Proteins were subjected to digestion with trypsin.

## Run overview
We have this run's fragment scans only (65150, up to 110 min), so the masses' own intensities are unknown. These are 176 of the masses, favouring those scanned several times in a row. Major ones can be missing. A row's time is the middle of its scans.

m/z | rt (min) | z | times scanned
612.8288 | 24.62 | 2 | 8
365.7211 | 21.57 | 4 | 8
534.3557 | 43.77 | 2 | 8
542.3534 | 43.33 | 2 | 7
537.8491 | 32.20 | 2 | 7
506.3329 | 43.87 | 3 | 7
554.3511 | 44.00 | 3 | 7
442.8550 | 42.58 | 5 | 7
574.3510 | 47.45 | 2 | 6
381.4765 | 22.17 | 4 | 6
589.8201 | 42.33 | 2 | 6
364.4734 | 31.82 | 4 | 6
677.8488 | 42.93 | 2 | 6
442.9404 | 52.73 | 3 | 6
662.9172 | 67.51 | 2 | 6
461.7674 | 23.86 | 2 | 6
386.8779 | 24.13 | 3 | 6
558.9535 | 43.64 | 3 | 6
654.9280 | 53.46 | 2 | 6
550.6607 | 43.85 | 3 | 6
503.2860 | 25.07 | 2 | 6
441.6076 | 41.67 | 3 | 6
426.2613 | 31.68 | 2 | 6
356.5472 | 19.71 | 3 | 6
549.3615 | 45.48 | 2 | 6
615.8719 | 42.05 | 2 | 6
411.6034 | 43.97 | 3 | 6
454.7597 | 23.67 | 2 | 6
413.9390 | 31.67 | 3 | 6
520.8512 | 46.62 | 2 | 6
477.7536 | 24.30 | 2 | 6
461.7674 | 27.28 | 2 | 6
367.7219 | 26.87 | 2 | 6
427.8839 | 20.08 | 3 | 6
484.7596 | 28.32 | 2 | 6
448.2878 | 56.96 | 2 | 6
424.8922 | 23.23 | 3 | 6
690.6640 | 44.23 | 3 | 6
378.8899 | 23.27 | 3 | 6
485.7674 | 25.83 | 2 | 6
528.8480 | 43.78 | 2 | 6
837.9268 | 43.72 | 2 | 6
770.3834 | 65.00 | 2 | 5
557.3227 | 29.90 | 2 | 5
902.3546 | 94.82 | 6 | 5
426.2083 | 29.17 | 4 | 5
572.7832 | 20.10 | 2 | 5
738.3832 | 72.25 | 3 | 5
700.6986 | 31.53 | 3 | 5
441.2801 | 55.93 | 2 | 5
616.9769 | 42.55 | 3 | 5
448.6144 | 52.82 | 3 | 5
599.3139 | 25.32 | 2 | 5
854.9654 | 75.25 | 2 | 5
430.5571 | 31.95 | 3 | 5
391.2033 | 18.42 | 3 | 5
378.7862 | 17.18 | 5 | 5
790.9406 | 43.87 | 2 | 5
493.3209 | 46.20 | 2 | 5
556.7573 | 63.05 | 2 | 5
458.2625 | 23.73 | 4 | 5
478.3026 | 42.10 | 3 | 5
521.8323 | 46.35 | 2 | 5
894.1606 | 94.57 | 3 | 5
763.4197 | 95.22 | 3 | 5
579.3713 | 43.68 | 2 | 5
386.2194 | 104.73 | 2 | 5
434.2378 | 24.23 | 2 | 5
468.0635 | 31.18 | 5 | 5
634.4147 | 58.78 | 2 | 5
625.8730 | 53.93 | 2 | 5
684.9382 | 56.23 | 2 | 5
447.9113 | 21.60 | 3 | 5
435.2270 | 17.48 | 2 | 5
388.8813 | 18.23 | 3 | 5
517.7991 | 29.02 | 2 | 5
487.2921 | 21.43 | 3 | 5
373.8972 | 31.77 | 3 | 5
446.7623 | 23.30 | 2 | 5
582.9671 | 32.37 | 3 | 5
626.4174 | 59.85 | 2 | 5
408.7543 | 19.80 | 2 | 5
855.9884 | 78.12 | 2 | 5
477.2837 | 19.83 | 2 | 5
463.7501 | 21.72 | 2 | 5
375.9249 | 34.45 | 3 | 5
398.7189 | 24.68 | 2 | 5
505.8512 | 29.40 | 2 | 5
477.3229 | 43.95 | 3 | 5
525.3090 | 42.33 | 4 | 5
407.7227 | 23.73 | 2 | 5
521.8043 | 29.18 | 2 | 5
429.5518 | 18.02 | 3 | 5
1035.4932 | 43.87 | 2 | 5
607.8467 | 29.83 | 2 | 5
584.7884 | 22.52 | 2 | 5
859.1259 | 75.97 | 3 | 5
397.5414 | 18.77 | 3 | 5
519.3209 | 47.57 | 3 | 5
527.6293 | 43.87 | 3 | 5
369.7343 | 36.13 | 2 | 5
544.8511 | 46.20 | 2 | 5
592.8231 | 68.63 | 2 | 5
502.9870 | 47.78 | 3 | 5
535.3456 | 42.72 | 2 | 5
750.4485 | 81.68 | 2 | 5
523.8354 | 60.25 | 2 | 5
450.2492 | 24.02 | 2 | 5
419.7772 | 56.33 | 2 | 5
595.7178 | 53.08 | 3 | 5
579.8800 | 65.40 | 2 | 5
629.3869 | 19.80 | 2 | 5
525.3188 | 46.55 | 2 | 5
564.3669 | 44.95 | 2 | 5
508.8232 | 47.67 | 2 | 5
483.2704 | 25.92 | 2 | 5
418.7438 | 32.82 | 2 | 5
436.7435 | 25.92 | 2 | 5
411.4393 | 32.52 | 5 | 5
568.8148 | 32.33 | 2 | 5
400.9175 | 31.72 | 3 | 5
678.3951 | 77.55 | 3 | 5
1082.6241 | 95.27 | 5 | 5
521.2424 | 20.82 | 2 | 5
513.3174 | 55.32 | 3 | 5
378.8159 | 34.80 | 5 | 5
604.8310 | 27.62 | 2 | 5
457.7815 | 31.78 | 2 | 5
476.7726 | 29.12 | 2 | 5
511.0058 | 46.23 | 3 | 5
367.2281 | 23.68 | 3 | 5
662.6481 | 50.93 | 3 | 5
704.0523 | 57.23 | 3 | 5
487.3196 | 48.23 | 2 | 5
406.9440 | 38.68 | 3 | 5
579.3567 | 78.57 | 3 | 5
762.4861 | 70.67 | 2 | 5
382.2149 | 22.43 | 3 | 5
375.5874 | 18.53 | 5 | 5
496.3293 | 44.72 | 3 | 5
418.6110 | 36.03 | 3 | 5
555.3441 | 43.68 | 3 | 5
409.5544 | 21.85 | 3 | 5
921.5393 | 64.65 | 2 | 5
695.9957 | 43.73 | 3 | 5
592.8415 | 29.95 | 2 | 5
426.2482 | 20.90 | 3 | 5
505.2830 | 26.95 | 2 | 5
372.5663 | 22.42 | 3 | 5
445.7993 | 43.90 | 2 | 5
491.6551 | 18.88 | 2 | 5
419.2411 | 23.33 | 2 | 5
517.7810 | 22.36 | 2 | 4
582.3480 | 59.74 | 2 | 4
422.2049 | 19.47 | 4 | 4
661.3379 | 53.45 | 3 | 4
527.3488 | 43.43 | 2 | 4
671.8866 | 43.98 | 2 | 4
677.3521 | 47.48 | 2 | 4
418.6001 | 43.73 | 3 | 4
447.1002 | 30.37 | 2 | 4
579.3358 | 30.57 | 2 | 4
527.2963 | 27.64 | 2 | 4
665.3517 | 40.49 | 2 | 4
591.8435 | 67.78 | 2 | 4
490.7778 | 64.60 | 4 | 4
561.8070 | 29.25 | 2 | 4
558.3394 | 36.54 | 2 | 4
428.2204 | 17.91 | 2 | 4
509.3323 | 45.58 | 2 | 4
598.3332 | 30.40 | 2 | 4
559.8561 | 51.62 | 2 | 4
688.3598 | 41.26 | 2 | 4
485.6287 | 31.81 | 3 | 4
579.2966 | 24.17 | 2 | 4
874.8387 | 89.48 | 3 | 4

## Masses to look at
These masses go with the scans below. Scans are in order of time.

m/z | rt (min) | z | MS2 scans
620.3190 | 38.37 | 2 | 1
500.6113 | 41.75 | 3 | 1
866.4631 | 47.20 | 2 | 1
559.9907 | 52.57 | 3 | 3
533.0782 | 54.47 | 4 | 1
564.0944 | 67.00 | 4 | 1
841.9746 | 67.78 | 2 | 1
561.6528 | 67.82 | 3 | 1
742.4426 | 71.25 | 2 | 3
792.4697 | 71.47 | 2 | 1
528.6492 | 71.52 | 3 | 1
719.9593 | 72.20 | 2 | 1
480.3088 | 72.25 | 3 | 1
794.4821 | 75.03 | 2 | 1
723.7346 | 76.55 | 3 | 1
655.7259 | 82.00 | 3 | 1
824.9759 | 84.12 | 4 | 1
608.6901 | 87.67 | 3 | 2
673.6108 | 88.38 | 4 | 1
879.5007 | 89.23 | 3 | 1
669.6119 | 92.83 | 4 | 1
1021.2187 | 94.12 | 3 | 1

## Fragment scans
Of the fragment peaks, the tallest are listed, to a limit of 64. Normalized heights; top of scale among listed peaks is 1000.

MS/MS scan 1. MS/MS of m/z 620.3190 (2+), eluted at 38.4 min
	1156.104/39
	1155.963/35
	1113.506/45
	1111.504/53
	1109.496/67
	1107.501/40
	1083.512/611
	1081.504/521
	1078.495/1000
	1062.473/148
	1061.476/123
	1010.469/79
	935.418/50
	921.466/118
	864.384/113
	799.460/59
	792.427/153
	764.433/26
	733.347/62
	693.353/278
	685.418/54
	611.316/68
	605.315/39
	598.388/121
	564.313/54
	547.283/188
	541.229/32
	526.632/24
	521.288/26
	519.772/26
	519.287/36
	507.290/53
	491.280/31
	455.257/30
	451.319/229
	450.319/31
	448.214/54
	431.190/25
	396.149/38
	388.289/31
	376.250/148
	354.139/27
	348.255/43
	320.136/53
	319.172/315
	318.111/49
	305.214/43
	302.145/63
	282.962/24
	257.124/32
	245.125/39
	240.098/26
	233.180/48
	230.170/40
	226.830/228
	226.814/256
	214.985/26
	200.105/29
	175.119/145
Peak annotations: 175.119 y1 +R; 319.172 y3 +GS; 448.214 y4 +E; 547.283 y5 +V; 733.347 y7 +GE; 864.384 y8 +M; 376.250 b1 +[+304.2071]-A; 507.290 b2 +M; 564.313 b3 +G; 693.353 b4 +E; 792.427 b5 +V; 921.466 b6 +E; 245.125 y2-NH3; 302.145 y3-NH3; 431.190 y4-NH3; 348.255 a1; 764.433 a5; 611.316 precursor-H2O 2+; 318.111 int. MGE; 305.214 intact tag
Putative IDs:
- [+304.2071]-AMGEVEGSR (99%)

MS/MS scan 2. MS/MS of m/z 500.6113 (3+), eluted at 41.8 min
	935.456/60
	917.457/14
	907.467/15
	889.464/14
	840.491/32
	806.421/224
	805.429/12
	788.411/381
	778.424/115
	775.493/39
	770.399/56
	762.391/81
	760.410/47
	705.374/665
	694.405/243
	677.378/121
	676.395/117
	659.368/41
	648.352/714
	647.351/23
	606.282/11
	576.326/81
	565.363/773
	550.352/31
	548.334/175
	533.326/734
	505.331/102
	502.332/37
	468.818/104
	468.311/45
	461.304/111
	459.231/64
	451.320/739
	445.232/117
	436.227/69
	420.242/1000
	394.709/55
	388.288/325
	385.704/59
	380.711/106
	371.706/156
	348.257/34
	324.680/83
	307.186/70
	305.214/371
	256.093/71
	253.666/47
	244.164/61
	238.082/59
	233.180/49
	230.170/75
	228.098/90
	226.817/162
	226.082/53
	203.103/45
Peak annotations: 451.320 y1 +K[+304.2071]; 565.363 y2 +N; 694.405 y3 +E; 420.242 b1 +[+304.2071]-D; 533.326 b2 +L; 648.352 b3 +D; 705.374 b4 +G; 806.421 b5 +T; 935.456 b6 +E; 548.334 y2-NH3; 676.395 y3-H2O; 677.378 y3-NH3; 778.424 y4-NH3; 788.411 b5-H2O; 917.457 b6-H2O; 505.331 a2; 907.467 a6; 305.214 intact tag
Putative IDs:
- [+304.2071]-DLDGTENK[+304.2071] (65%)
- [+304.2071]-DIDGTENK[+304.2071] (35%)

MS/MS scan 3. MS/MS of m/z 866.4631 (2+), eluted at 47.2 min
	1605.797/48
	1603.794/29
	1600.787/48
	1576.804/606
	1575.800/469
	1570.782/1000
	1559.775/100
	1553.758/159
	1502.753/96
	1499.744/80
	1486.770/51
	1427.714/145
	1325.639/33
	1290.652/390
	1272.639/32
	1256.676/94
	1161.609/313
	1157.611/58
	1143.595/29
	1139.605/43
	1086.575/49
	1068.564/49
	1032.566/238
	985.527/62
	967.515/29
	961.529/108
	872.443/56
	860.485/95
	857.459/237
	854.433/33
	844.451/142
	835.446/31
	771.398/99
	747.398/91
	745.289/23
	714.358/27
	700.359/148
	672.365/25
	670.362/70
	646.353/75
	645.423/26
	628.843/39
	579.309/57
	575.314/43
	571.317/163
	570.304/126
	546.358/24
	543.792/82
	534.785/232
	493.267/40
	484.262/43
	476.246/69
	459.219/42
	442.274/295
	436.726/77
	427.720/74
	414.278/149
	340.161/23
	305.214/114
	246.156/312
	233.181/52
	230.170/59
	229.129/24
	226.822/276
Peak annotations: 246.156 y2 +AR; 476.246 y4 +TE; 575.314 y5 +V; 646.353 y6 +A; 747.398 y7 +T; 860.485 y8 +L; 961.529 y9 +T; 1032.566 y10 +A; 1161.609 y11 +E; 1290.652 y12 +E; 442.274 b1 +[+304.2071]-H; 571.317 b2 +E; 700.359 b3 +E; 771.398 b4 +A; 872.443 b5 +T; 985.527 b6 +L; 493.267 b6 2+; 1086.575 b7 +T; 543.792 b7 2+; 1157.611 b8 +A; 579.309 b8 2+; 1256.676 b9 +V; 628.843 b9 2+; 1486.770 b11 +TE; 229.129 y2-NH3; 459.219 y4-NH3; 1143.595 y11-H2O; 1272.639 y12-H2O; 854.433 b5-H2O; 967.515 b6-H2O; 484.262 b6-H2O 2+; 1068.564 b7-H2O; 534.785 b7-H2O 2+; 1139.605 b8-H2O; 570.304 b8-H2O 2+; 670.362 b10-H2O 2+; 414.278 a1; 672.365 a3; 844.451 a5; 857.459 precursor-H2O 2+; 305.214 intact tag
Putative IDs:
- [+304.2071]-HEEATLTAVTEAR (99%)

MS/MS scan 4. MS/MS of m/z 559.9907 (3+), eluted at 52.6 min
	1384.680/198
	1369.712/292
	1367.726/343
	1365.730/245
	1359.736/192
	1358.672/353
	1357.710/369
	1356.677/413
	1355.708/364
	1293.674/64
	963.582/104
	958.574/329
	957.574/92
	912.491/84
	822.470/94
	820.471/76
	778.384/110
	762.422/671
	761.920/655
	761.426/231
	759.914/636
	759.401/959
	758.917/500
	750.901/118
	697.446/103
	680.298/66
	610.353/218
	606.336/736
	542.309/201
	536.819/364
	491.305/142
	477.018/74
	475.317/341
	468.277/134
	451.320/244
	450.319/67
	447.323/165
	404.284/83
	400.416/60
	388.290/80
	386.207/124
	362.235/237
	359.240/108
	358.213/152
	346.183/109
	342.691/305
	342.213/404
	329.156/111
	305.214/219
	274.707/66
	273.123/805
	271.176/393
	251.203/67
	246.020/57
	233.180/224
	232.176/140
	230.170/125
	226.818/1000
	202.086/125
Peak annotations: 346.183 y3 +NGR; 606.336 y5 +FI; 778.384 y7 +GD; 468.277 b1 +[+304.2071]-Y; 536.819 b4 2+ +K[+304.2071]GD; 610.353 b5 2+ +F; 329.156 y3-NH3; 305.214 intact tag
Putative IDs:
- [+304.2071]-YK[+304.2071]GDFINGR (90%)

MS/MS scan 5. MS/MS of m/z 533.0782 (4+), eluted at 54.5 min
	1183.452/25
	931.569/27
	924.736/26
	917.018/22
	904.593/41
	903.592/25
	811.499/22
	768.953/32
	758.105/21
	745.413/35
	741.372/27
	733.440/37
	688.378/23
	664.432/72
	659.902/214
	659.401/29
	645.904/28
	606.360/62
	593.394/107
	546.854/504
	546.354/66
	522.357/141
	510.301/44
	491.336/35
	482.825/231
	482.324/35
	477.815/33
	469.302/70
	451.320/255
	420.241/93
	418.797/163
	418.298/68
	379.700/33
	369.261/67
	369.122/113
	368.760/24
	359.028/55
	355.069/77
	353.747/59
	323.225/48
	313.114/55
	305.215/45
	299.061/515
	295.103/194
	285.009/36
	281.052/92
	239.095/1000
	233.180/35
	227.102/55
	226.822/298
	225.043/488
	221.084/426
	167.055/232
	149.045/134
Peak annotations: 451.320 y1 +K[+304.2071]; 522.357 y2 +A; 593.394 y3 +A; 664.432 y4 +A; 811.499 y5 +F; 369.261 b1 2+ +[+304.2071]-K[+304.2071]; 418.797 b2 2+ +V; 482.825 b3 2+ +Q; 546.854 b4 2+ +Q; 659.902 b6 2+ +PE; 733.440 b7 2+ +F; 768.953 b8 2+ +A; 510.301 y7-H2O 2+; 688.378 y10-NH3 2+; 305.215 intact tag
Putative IDs:
- [+304.2071]-K[+304.2071]VQQPEFAAAK[+304.2071] (99%)

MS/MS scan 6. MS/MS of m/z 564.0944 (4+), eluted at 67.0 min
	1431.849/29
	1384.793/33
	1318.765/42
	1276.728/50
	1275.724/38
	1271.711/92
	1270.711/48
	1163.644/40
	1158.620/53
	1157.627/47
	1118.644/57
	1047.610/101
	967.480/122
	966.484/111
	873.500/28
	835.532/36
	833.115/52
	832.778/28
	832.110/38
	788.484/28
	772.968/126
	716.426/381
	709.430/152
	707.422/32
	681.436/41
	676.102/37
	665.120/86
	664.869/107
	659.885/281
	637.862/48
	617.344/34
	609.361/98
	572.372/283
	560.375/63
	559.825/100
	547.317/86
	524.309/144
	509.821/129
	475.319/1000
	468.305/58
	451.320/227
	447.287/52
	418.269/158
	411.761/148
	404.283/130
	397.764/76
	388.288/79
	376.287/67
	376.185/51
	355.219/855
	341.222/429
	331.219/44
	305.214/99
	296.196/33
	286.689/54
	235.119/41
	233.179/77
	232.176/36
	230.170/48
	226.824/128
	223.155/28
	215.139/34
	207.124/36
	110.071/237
Peak annotations: 835.532 y4; 418.269 y4 2+; 1047.610 y6 +PD; 524.309 y6 2+; 1118.644 y7 +A; 559.825 y7 2+; 609.361 y8 2+ +V; 1318.765 y9 +T; 659.885 y9 2+; 1431.849 y10 +L; 716.426 y10 2+; 772.968 y11 2+ +I; 404.283 b1 +[+304.2071]-V; 475.319 b2 +A; 572.372 b3 +P; 709.430 b4 +H; 355.219 b4 2+; 411.761 b5 2+ +I; 468.305 b6 2+ +L; 707.422 y10-H2O 2+; 509.821 b7-H2O 2+; 376.287 a1; 681.436 a4; 207.124 int. PH-CO; 215.139 int. LT; 235.119 int. PH; 873.500 int. PDLK[+304.2071]D; 110.071 imm H; 305.214 intact tag
Putative IDs:
- [+304.2071]-VAPHILTVAPDLK[+304.2071]DR (99%)

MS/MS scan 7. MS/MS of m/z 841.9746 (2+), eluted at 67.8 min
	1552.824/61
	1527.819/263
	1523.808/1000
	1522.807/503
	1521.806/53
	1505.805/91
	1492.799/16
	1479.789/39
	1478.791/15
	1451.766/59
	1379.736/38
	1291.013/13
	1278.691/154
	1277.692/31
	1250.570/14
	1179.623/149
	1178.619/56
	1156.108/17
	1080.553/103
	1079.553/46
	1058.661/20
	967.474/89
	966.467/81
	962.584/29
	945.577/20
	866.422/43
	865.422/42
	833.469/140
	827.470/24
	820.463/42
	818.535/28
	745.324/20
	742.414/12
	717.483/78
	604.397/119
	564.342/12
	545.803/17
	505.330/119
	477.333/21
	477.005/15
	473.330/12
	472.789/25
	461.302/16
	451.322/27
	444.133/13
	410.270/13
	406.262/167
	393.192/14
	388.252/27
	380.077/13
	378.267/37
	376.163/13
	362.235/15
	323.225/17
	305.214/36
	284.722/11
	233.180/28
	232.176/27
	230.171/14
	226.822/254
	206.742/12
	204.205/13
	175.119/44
Peak annotations: 175.119 y1 +R; 393.192 y3 +MS; 865.422 y8; 966.467 y9 +T; 1079.553 y10 +L; 1178.619 y11 +V; 1277.692 y12 +V; 406.262 b1 +[+304.2071]-T; 505.330 b2 +V; 604.397 b3 +V; 717.483 b4 +L; 818.535 b5 +T; 962.584 b7 +GS; 376.163 y3-NH3; 378.267 a1; 477.333 a2; 833.469 precursor-NH3 2+; 305.214 intact tag; 866.422 y8 13C; 967.474 y9 13C
Putative IDs:
- [+304.2071]-TVVLTGSLSQMSR (99%)

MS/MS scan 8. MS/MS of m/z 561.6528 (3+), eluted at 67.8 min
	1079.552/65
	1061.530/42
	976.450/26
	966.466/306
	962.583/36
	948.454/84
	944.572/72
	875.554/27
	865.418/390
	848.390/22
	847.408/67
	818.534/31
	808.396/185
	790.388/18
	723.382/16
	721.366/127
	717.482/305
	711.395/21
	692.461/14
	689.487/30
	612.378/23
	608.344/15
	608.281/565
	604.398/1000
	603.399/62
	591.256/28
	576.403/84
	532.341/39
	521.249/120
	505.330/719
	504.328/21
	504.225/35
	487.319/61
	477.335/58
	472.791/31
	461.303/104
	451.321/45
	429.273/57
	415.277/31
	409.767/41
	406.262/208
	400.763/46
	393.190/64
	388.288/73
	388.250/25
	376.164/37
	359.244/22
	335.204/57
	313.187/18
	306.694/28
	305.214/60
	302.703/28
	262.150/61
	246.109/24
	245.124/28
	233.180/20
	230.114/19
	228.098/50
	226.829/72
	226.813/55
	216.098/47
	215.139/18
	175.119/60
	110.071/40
The same neutral mass as scan 7, in a different charge state and at about the same time. Shared peaks include that scan's b4, b5, b7, y1, y3, y8, y9 and y10.
Peak annotations: 175.119 y1 +R; 262.150 y2 +S; 393.190 y3 +M; 521.249 y4 +Q; 608.281 y5 +S; 721.366 y6 +L; 808.396 y7 +S; 865.418 y8 +G; 966.466 y9 +T; 1079.552 y10 +L; 406.262 b1 +[+304.2071]-T; 505.330 b2 +V; 604.398 b3 +V; 717.482 b4 +L; 818.534 b5 +T; 875.554 b6 +G; 962.583 b7 +S; 245.124 y2-NH3; 376.164 y3-NH3; 504.225 y4-NH3; 591.256 y5-NH3; 790.388 y7-H2O; 847.408 y8-H2O; 848.390 y8-NH3; 948.454 y9-H2O; 1061.530 y10-H2O; 487.319 b2-H2O; 944.572 b7-H2O; 477.335 a2; 576.403 a3; 689.487 a4; 215.139 int. LT; 216.098 int. SQ; 228.098 int. TGS-H2O; 246.109 int. TGS; 305.214 intact tag
Putative IDs:
- [+304.2071]-TVVLTGSLSQMSR (99%)

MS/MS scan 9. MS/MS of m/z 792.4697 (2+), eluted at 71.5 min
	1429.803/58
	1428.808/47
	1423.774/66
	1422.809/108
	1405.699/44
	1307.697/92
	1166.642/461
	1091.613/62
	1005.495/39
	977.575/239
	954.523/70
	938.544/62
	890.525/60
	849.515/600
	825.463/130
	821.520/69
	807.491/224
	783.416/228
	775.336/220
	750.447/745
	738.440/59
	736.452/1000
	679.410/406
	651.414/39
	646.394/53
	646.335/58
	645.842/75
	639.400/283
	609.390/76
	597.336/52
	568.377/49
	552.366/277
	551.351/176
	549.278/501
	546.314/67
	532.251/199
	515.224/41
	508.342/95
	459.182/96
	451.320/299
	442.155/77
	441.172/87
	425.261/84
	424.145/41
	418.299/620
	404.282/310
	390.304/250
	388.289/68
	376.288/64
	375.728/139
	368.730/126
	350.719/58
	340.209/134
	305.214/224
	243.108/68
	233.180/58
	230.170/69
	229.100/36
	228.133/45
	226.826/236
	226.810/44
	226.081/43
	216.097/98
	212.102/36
Peak annotations: 451.320 y1 +K[+304.2071]; 508.342 y2 +G; 609.390 y3 +T; 825.463 y5 +SE; 938.544 y6 +I; 1166.642 y8 +PM; 418.299 b1 +[+304.2071]-I; 646.394 b3 +PM; 390.304 a1; 305.214 intact tag
Putative IDs:
- [+304.2071]-IPMISETGK[+304.2071] (99%)
Apparently also in the isolation window: [+304.2071]-VFQAVQNTDLM[+15.9949]APSTK[+304.2071]/3 at m/z 792.10, with 551.351 b2; 552.366 y2; 639.400 y3; 679.410 b3; 736.452 y4; 750.447 b4; 807.491 y5; 849.515 b5; 954.523 y6; 977.575 b6; 1091.613 b7; 1307.697 b9

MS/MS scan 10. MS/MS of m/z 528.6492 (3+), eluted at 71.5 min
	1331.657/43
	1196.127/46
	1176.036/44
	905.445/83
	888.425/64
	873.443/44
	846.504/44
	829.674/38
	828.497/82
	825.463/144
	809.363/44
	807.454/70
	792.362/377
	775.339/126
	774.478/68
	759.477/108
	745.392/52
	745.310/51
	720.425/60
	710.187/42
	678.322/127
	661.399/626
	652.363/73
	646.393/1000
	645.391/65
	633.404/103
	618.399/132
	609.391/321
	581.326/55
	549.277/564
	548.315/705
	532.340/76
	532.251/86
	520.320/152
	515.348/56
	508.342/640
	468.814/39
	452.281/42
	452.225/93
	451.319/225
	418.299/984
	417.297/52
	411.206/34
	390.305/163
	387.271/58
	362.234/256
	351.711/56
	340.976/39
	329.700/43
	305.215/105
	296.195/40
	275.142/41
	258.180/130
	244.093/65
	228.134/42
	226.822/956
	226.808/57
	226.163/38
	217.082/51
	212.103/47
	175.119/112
The same neutral mass as scan 9, at another charge and at about the same time. Shared peaks include scan 9's b1, b3, y1, y2, y3 and y5.
Peak annotations: 451.319 y1 +K[+304.2071]; 226.163 y1 2+; 508.342 y2 +G; 609.391 y3 +T; 825.463 y5 +SE; 418.299 b1 +[+304.2071]-I; 515.348 b2 +P; 646.393 b3 +M; 759.477 b4 +I; 846.504 b5 +S; 296.195 y3-H2O 2+; 720.425 y4-H2O; 807.454 y5-H2O; 828.497 b5-H2O; 390.305 a1; 618.399 a3; 217.082 int. SE; 305.215 intact tag
Putative IDs:
- [+304.2071]-IPMISETGK[+304.2071] (99%)

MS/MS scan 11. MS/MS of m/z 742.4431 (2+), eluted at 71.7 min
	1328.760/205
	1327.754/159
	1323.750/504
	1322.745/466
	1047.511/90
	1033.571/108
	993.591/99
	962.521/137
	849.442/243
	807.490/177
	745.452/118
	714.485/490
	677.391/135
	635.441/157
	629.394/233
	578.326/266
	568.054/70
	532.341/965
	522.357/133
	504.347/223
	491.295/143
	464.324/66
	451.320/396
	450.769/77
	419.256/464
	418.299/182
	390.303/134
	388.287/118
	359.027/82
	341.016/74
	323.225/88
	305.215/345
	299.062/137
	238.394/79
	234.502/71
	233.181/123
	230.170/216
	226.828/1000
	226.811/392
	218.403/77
Peak annotations: 451.320 y1 +K[+304.2071]; 522.357 y2 +A; 635.441 y3 +I; 807.490 y5 +GD; 993.591 y7 +SV; 491.295 b1 +[+304.2071]-W; 578.326 b2 +S; 677.391 b3 +V; 849.442 b5 +GD; 962.521 b6 +I; 1033.571 b7 +A; 504.347 y2-H2O; 305.215 intact tag
Putative IDs:
- [+304.2071]-WSVGDIAK[+304.2071] (99%)

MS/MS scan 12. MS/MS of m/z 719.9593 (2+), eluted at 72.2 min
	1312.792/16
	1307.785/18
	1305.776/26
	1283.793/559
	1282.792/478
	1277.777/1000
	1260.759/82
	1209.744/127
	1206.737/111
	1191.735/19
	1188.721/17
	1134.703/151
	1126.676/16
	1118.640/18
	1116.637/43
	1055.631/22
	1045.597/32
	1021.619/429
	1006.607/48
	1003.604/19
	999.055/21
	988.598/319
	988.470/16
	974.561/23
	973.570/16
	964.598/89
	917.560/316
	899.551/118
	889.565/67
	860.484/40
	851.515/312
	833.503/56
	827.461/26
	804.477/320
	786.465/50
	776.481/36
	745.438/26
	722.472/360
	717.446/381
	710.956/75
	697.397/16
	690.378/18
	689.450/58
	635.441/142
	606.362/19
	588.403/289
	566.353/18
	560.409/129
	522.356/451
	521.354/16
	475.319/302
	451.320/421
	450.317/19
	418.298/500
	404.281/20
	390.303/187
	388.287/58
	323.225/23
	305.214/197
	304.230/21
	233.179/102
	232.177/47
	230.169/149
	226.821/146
Peak annotations: 451.320 y1 +K[+304.2071]; 522.356 y2 +A; 635.441 y3 +L; 722.472 y4 +S; 851.515 y5 +E; 964.598 y6 +I; 1021.619 y7 +G; 418.298 b1 +[+304.2071]-L; 475.319 b2 +G; 588.403 b3 +I; 717.446 b4 +E; 804.477 b5 +S; 917.560 b6 +L; 988.598 b7 +A; 833.503 y5-H2O; 1003.604 y7-H2O; 786.465 b5-H2O; 899.551 b6-H2O; 390.303 a1; 560.409 a3; 689.450 a4; 776.481 a5; 889.565 a6; 710.956 precursor-H2O 2+; 305.214 intact tag
Putative IDs:
- [+304.2071]-LGIESLAK[+304.2071] (99%)

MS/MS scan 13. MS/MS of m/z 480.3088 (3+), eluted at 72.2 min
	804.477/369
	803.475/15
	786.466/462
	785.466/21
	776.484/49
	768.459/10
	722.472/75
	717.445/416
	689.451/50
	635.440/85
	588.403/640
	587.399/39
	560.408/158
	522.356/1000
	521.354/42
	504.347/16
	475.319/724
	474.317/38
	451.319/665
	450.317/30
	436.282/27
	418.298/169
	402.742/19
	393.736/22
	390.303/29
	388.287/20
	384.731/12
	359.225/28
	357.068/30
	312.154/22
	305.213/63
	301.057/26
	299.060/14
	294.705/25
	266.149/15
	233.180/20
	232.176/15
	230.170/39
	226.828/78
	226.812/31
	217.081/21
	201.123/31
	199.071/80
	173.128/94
The same neutral mass as scan 12, at another charge and at about the same time. The peaks in common include scan 12's b2, b3, b4, b5, y1, y2, y3 and y4.
Peak annotations: 451.319 y1 +K[+304.2071]; 522.356 y2 +A; 635.440 y3 +L; 722.472 y4 +S; 418.298 b1 +[+304.2071]-L; 475.319 b2 +G; 588.403 b3 +I; 717.445 b4 +E; 804.477 b5 +S; 504.347 y2-H2O; 786.466 b5-H2O; 390.303 a1; 560.408 a3; 689.451 a4; 776.484 a5; 173.128 int. SL-CO; 199.071 int. ES-H2O; 201.123 int. SL; 217.081 int. ES; 305.213 intact tag
Putative IDs:
- [+304.2071]-LGIESLAK[+304.2071] (99%)

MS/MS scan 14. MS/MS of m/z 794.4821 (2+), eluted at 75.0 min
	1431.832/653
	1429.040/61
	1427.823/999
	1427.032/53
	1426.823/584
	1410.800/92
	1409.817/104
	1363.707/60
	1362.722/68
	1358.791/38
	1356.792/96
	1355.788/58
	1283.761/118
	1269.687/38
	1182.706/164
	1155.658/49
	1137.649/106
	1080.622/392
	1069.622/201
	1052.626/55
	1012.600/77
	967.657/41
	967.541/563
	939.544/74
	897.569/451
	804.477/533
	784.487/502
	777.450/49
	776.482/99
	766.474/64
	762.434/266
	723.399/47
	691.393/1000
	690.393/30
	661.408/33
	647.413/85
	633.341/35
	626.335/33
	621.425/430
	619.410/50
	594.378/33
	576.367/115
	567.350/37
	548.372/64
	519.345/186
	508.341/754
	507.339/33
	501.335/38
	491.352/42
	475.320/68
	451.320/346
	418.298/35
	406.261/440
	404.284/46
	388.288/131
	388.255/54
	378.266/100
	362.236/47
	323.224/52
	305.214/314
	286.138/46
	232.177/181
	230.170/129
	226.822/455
Peak annotations: 451.320 y1 +K[+304.2071]; 508.341 y2 +G; 621.425 y3 +L; 784.487 y4 +Y; 897.569 y5 +I; 1012.600 y6 +D; 1069.622 y7 +G; 1182.706 y8 +L; 406.261 b1 +[+304.2071]-T; 519.345 b2 +L; 576.367 b3 +G; 691.393 b4 +D; 804.477 b5 +I; 967.541 b6 +Y; 1080.622 b7 +L; 1137.649 b8 +G; 766.474 y4-H2O; 501.335 b2-H2O; 378.266 a1; 491.352 a2; 548.372 a3; 776.482 a5; 939.544 a6; 1052.626 a7; 286.138 int. LGD; 305.214 intact tag
Putative IDs:
- [+304.2071]-TLGDIYLGK[+304.2071] (99%)

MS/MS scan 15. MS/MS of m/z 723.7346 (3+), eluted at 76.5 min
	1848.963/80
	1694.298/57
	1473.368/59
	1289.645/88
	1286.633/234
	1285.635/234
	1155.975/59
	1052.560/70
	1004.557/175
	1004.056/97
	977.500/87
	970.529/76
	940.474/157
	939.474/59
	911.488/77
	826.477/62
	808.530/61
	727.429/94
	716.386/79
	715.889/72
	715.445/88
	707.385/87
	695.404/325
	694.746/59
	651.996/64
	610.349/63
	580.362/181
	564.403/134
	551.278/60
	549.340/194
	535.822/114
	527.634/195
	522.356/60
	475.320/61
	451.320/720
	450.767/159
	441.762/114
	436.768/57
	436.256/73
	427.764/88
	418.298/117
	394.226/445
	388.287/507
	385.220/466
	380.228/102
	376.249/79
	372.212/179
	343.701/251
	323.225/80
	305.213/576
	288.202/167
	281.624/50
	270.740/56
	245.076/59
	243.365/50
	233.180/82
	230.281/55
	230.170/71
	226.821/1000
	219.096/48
Peak annotations: 451.320 y1 +K[+304.2071]; 580.362 y2 +Q[+0.9840]; 727.429 y3 +F; 970.529 y5 +EN; 436.256 b1 +[+304.2071]-M; 549.340 b2 +I; 343.701 b3 2+ +H; 394.226 b4 2+ +T; 450.767 b5 2+ +L; 535.822 b7 2+ +LG; 385.220 b4-H2O 2+; 441.762 b5-H2O 2+; 305.213 intact tag
Putative IDs:
- [+304.2071]-MIHTLLGEENFQ[+0.9840]K[+304.2071] (99%)

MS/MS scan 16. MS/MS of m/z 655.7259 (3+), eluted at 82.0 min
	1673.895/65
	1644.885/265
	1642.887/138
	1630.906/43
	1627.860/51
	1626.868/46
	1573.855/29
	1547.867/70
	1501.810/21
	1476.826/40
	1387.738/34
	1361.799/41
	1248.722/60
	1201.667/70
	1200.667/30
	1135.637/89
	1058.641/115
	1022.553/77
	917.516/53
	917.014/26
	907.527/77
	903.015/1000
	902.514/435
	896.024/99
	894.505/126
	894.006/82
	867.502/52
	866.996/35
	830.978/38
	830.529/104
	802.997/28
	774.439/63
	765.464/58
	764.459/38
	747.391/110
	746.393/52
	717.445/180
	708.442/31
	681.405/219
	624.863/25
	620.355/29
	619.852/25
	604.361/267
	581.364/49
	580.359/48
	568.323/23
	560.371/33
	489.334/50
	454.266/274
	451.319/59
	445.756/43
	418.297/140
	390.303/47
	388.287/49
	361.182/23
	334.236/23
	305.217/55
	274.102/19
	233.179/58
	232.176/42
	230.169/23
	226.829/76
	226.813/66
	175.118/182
Peak annotations: 175.118 y1 +R; 361.182 y3 +AD; 907.527 y5 +NK[+304.2071]; 454.266 y5 2+; 1022.553 y6 +D; 1135.637 y7 +L; 568.323 y7 2+; 1248.722 y8 +L; 624.863 y8 2+; 1361.799 y9 +L; 681.405 y9 2+; 1476.826 y10 +D; 1547.867 y11 +A; 774.439 y11 2+; 418.297 b1 +[+304.2071]-L; 489.334 b2 +A; 604.361 b3 +D; 717.445 b4 +L; 830.529 b5 +L; 1058.641 b7 +LD; 802.997 b9 2+ +NK[+304.2071]; 896.024 b11 2+ +AD; 445.756 y5-NH3 2+; 390.303 a1
Putative IDs:
- [+304.2071]-LADLLLDNK[+304.2071]ADR (99%)

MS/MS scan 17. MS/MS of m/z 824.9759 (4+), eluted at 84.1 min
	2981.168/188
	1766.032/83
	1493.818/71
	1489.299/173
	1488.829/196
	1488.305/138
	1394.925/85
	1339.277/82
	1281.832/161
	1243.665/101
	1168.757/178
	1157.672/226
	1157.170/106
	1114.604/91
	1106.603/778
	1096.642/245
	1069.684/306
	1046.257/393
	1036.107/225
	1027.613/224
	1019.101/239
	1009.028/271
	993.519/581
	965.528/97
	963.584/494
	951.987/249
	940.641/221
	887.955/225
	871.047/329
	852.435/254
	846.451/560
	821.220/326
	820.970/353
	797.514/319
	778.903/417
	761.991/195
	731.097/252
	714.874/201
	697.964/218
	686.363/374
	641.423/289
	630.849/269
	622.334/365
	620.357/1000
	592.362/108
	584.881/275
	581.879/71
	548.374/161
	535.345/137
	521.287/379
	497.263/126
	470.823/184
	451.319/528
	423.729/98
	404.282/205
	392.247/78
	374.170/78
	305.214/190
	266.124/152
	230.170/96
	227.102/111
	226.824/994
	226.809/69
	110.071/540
Peak annotations: 451.319 y1 +K[+304.2071]; 940.641 y3 +GK[+304.2071]; 470.823 y3 2+; 1069.684 y4 +E; 535.345 y4 2+; 1168.757 y5 +V; 584.881 y5 2+; 1281.832 y6 +L; 641.423 y6 2+; 1394.925 y7 +L; 697.964 y7 2+; 761.991 y8 2+ +Q; 797.514 y9 2+ +A; 871.047 y10 2+ +F; 963.584 y12 2+ +GQ; 1027.613 y13 2+ +Q; 731.097 y14 3+ +H; 1339.277 y18 2+; 392.247 b1 +[+304.2071]-S; 521.287 b2 +E; 620.357 b3 +V; 846.451 b5 +PE; 993.519 b6 +F; 1106.603 b7 +L; 1243.665 b8 +H; 622.334 b8 2+; 686.363 b9 2+ +Q; 714.874 b10 2+ +G; 778.903 b11 2+ +Q; 852.435 b12 2+ +F; 887.955 b13 2+ +A; 951.987 b14 2+ +Q; 1114.604 b17 2+ +LLV; 1019.101 y13-NH3 2+; 592.362 a3; 965.528 a6; 227.102 int. PE; 266.124 int. HQ; 374.170 int. PEF; 110.071 imm H; 305.214 intact tag
Putative IDs:
- [+304.2071]-SEVPEFLHQGQFAQLLVEGK[+304.2071]K[+304.2071] (99%)

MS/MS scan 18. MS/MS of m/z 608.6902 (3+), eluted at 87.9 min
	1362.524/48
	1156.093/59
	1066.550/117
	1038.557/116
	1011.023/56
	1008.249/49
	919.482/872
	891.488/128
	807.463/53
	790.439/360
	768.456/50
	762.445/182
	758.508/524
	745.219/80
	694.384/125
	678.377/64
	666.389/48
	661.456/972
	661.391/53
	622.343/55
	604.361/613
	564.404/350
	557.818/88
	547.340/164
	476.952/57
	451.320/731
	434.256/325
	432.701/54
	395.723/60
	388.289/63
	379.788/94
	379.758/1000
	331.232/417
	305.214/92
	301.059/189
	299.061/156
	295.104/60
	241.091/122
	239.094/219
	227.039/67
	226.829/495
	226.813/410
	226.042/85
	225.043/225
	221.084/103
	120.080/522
Peak annotations: 451.320 y1 +K[+304.2071]; 564.404 y2 +L; 661.456 y3 +P; 331.232 y3 2+; 758.508 y4 +P; 379.758 y4 2+; 434.256 b1 +[+304.2071]-E; 547.340 b2 +L; 604.361 b3 +G; 790.439 b4 +W; 919.482 b5 +E; 1066.550 b6 +F; 762.445 a4; 891.488 a5; 1038.557 a6; 120.080 imm F; 305.214 intact tag
Putative IDs:
- [+304.2071]-ELGWEFPPLK[+304.2071] (99%)

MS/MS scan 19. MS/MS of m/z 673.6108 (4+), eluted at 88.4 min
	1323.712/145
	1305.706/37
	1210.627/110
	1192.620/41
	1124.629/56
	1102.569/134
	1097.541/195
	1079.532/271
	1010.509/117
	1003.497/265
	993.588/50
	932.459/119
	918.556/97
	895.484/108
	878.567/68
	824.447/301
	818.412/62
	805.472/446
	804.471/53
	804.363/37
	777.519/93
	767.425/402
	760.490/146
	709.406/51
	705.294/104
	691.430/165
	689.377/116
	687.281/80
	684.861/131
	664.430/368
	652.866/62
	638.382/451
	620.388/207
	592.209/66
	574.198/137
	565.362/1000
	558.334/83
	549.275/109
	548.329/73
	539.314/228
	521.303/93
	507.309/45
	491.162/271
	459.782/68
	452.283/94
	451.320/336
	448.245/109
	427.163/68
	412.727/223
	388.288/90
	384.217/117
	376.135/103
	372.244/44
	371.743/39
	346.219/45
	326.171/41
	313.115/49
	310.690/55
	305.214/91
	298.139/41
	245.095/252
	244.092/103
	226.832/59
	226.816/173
Peak annotations: 451.320 y1 +K[+304.2071]; 565.362 y2 +N; 664.430 y3 +V; 777.519 y4 +L; 878.567 y5 +T; 993.588 y6 +D; 1124.629 y7 +M; 684.861 y9 2+ +PM[+15.9949]; 452.283 b1 +[+304.2071]-F; 539.314 b2 +S; 638.382 b3 +V; 767.425 b4 +E; 824.447 b5 +G; 895.484 b6 +A; 1010.509 b7 +D; 1097.541 b8 +S; 1210.627 b9 +I; 1323.712 b10 +L; 760.490 y4-NH3; 652.866 y9-CH4SO 2+; 521.303 b2-H2O; 1079.532 b8-H2O; 1192.620 b9-H2O; 1305.706 b10-H2O; 244.092 int. GAD; 245.095 int. PM[+15.9949]; 376.135 int. PM[+15.9949]M; 491.162 int. PM[+15.9949]MD; 592.209 int. PM[+15.9949]MDT; 705.294 int. PM[+15.9949]MDTL; 305.214 intact tag
Putative IDs:
- [+304.2071]-FSVEGADSILPM[+15.9949]MDTLVNK[+304.2071] (90%)
- [+304.2071]-FSVEGADSILPMM[+15.9949]DTLVNK[+304.2071] (10%)
Apparently also in the isolation window: [+304.2071]-TTLANIVANEMGVNLR/3 at m/z 674.04, with 507.309 b2; 558.334 y5; 689.377 y6; 691.430 b4; 805.472 b5; 918.556 b6; 932.459 y8; 1003.497 y9; 1102.569 y10

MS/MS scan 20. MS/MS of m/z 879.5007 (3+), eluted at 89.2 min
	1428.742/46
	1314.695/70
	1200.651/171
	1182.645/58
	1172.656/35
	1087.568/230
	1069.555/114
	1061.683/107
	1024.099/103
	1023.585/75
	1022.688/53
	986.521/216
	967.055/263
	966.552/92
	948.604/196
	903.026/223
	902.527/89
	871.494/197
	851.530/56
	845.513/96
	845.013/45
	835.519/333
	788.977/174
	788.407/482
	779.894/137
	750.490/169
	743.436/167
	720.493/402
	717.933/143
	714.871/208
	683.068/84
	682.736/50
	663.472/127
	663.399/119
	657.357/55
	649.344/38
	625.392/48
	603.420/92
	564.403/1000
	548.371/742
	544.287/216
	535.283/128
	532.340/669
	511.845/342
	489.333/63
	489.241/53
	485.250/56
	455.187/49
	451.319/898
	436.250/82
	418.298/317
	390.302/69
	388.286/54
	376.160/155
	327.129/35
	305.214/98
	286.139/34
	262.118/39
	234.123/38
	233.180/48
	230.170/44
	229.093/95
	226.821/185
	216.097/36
Peak annotations: 451.319 y1 +K[+304.2071]; 564.403 y2 +I; 663.472 y3 +V; 720.493 y4 +G; 835.519 y5 +N[+0.9840]; 948.604 y6 +L; 1061.683 y7 +L; 418.298 b1 +[+304.2071]-L; 532.340 b2 +N; 743.436 b4 +PN; 871.494 b5 +Q; 986.521 b6 +D; 1087.568 b7 +T; 1200.651 b8 +I; 1314.695 b9 +N; 1428.742 b10 +N; 1069.555 b7-H2O; 1182.645 b8-H2O; 390.302 a1; 1172.656 a8; 229.093 int. NN; 234.123 int. NF-CO; 262.118 int. NF; 286.139 int. LN[+0.9840]G; 376.160 int. NNF; 455.187 int. PNQD; 489.241 int. INNF; 305.214 intact tag
Putative IDs:
- [+304.2071]-LNPNQDTINNFLLN[+0.9840]GVIK[+304.2071] (99%)

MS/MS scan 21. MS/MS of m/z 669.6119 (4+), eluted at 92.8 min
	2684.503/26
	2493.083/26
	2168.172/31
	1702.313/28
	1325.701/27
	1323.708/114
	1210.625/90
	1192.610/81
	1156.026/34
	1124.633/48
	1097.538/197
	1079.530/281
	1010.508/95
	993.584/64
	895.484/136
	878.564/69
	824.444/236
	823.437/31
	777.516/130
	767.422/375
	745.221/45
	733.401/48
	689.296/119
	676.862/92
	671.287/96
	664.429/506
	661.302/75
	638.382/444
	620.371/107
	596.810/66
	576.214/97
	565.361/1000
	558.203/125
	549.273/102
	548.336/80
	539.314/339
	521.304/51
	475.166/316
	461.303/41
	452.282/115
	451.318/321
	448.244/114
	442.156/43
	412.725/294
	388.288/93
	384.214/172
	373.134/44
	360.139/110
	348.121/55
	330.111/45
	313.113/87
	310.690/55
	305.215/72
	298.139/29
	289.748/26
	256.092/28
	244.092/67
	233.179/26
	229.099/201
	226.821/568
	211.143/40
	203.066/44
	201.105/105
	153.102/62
Compared with scan 19, this peptide measures about 16.00 Da lighter. Shared peaks include scan 19's b10, y1, y2, y3, y4, y5, y6 and y7. Shifted by that mass, divided by the ion's charge: scan 19's y9 2+ to 676.862.
Peak annotations: 451.318 y1 +K[+304.2071]; 565.361 y2 +N; 664.429 y3 +V; 777.516 y4 +L; 878.564 y5 +T; 993.584 y6 +D; 1124.633 y7 +M; 676.862 y9 2+ +PM; 733.401 y10 2+ +L; 452.282 b1 +[+304.2071]-F; 539.314 b2 +S; 638.382 b3 +V; 767.422 b4 +E; 824.444 b5 +G; 895.484 b6 +A; 1010.508 b7 +D; 1097.538 b8 +S; 1210.625 b9 +I; 1323.708 b10 +L; 548.336 y2-NH3; 521.304 b2-H2O; 620.371 b3-H2O; 1079.530 b8-H2O; 1192.610 b9-H2O; 201.105 int. PM-CO; 203.066 int. DS; 211.143 int. LP; 229.099 int. PM; 244.092 int. GAD; 330.111 int. MDT-H2O; 348.121 int. MDT; 360.139 int. PMM; 373.134 int. EGAD; 475.166 int. PMMD; 576.214 int. PMMDT; 689.296 int. PMMDTL; 305.215 intact tag
Putative IDs:
- [+304.2071]-FSVEGADSILPMMDTLVNK[+304.2071] (99%)

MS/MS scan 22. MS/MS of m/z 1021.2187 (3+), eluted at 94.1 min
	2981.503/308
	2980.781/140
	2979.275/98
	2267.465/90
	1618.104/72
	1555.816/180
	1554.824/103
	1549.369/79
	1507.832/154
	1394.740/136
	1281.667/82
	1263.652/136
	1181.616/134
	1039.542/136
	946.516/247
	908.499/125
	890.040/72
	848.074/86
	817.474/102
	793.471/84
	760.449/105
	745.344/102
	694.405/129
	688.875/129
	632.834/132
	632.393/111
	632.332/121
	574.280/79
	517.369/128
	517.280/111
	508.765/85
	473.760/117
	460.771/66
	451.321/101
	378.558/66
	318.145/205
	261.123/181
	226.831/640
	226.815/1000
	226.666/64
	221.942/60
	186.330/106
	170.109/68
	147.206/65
Peak annotations: 451.321 y1 +K[+304.2071]; 694.405 y3 +QD; 793.471 y4 +V; 908.499 y5 +D; 1039.542 y6 +M; 1181.616 y8 +AA; 1554.824 y11 +PYL; 517.369 b2 +[+304.2071]-LV; 632.393 b3 +D; 760.449 b4 +Q; 817.474 b5 +G; 946.516 b6 +E; 1281.667 b9 +SFT; 1394.740 b10 +L; 1507.832 b11 +L; 1263.652 b9-H2O; 1555.816 y11 13C
Putative IDs:
- [+304.2071]-LVDQGESFTLLPYLAAMDVQDK[+304.2071] (99%)

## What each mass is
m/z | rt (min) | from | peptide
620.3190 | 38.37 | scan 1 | [+304.2071]-AMGEVEGSR
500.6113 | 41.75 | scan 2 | [+304.2071]-DLDGTENK[+304.2071] (I or L uncertain)
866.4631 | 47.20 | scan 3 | [+304.2071]-HEEATLTAVTEAR
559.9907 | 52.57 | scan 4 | [+304.2071]-YK[+304.2071]GDFINGR
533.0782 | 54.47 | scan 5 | [+304.2071]-K[+304.2071]VQQPEFAAAK[+304.2071]
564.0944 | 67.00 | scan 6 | [+304.2071]-VAPHILTVAPDLK[+304.2071]DR
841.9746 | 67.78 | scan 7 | [+304.2071]-TVVLTGSLSQMSR
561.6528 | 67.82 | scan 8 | [+304.2071]-TVVLTGSLSQMSR
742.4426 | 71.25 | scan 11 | [+304.2071]-WSVGDIAK[+304.2071]
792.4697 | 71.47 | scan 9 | [+304.2071]-IPMISETGK[+304.2071]
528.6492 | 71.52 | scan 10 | [+304.2071]-IPMISETGK[+304.2071]
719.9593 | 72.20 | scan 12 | [+304.2071]-LGIESLAK[+304.2071]
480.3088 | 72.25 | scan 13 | [+304.2071]-LGIESLAK[+304.2071]
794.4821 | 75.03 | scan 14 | [+304.2071]-TLGDIYLGK[+304.2071]
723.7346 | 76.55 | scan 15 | [+304.2071]-MIHTLLGEENFQ[+0.9840]K[+304.2071]
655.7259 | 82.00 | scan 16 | [+304.2071]-LADLLLDNK[+304.2071]ADR
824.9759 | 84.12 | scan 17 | [+304.2071]-SEVPEFLHQGQFAQLLVEGK[+304.2071]K[+304.2071]
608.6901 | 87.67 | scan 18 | [+304.2071]-ELGWEFPPLK[+304.2071]
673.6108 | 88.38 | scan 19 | [+304.2071]-FSVEGADSILPM[+15.9949]MDTLVNK[+304.2071] (site uncertain)
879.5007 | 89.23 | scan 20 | [+304.2071]-LNPNQDTINNFLLN[+0.9840]GVIK[+304.2071]
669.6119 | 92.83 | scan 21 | [+304.2071]-FSVEGADSILPMMDTLVNK[+304.2071]
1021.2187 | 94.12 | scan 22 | [+304.2071]-LVDQGESFTLLPYLAAMDVQDK[+304.2071]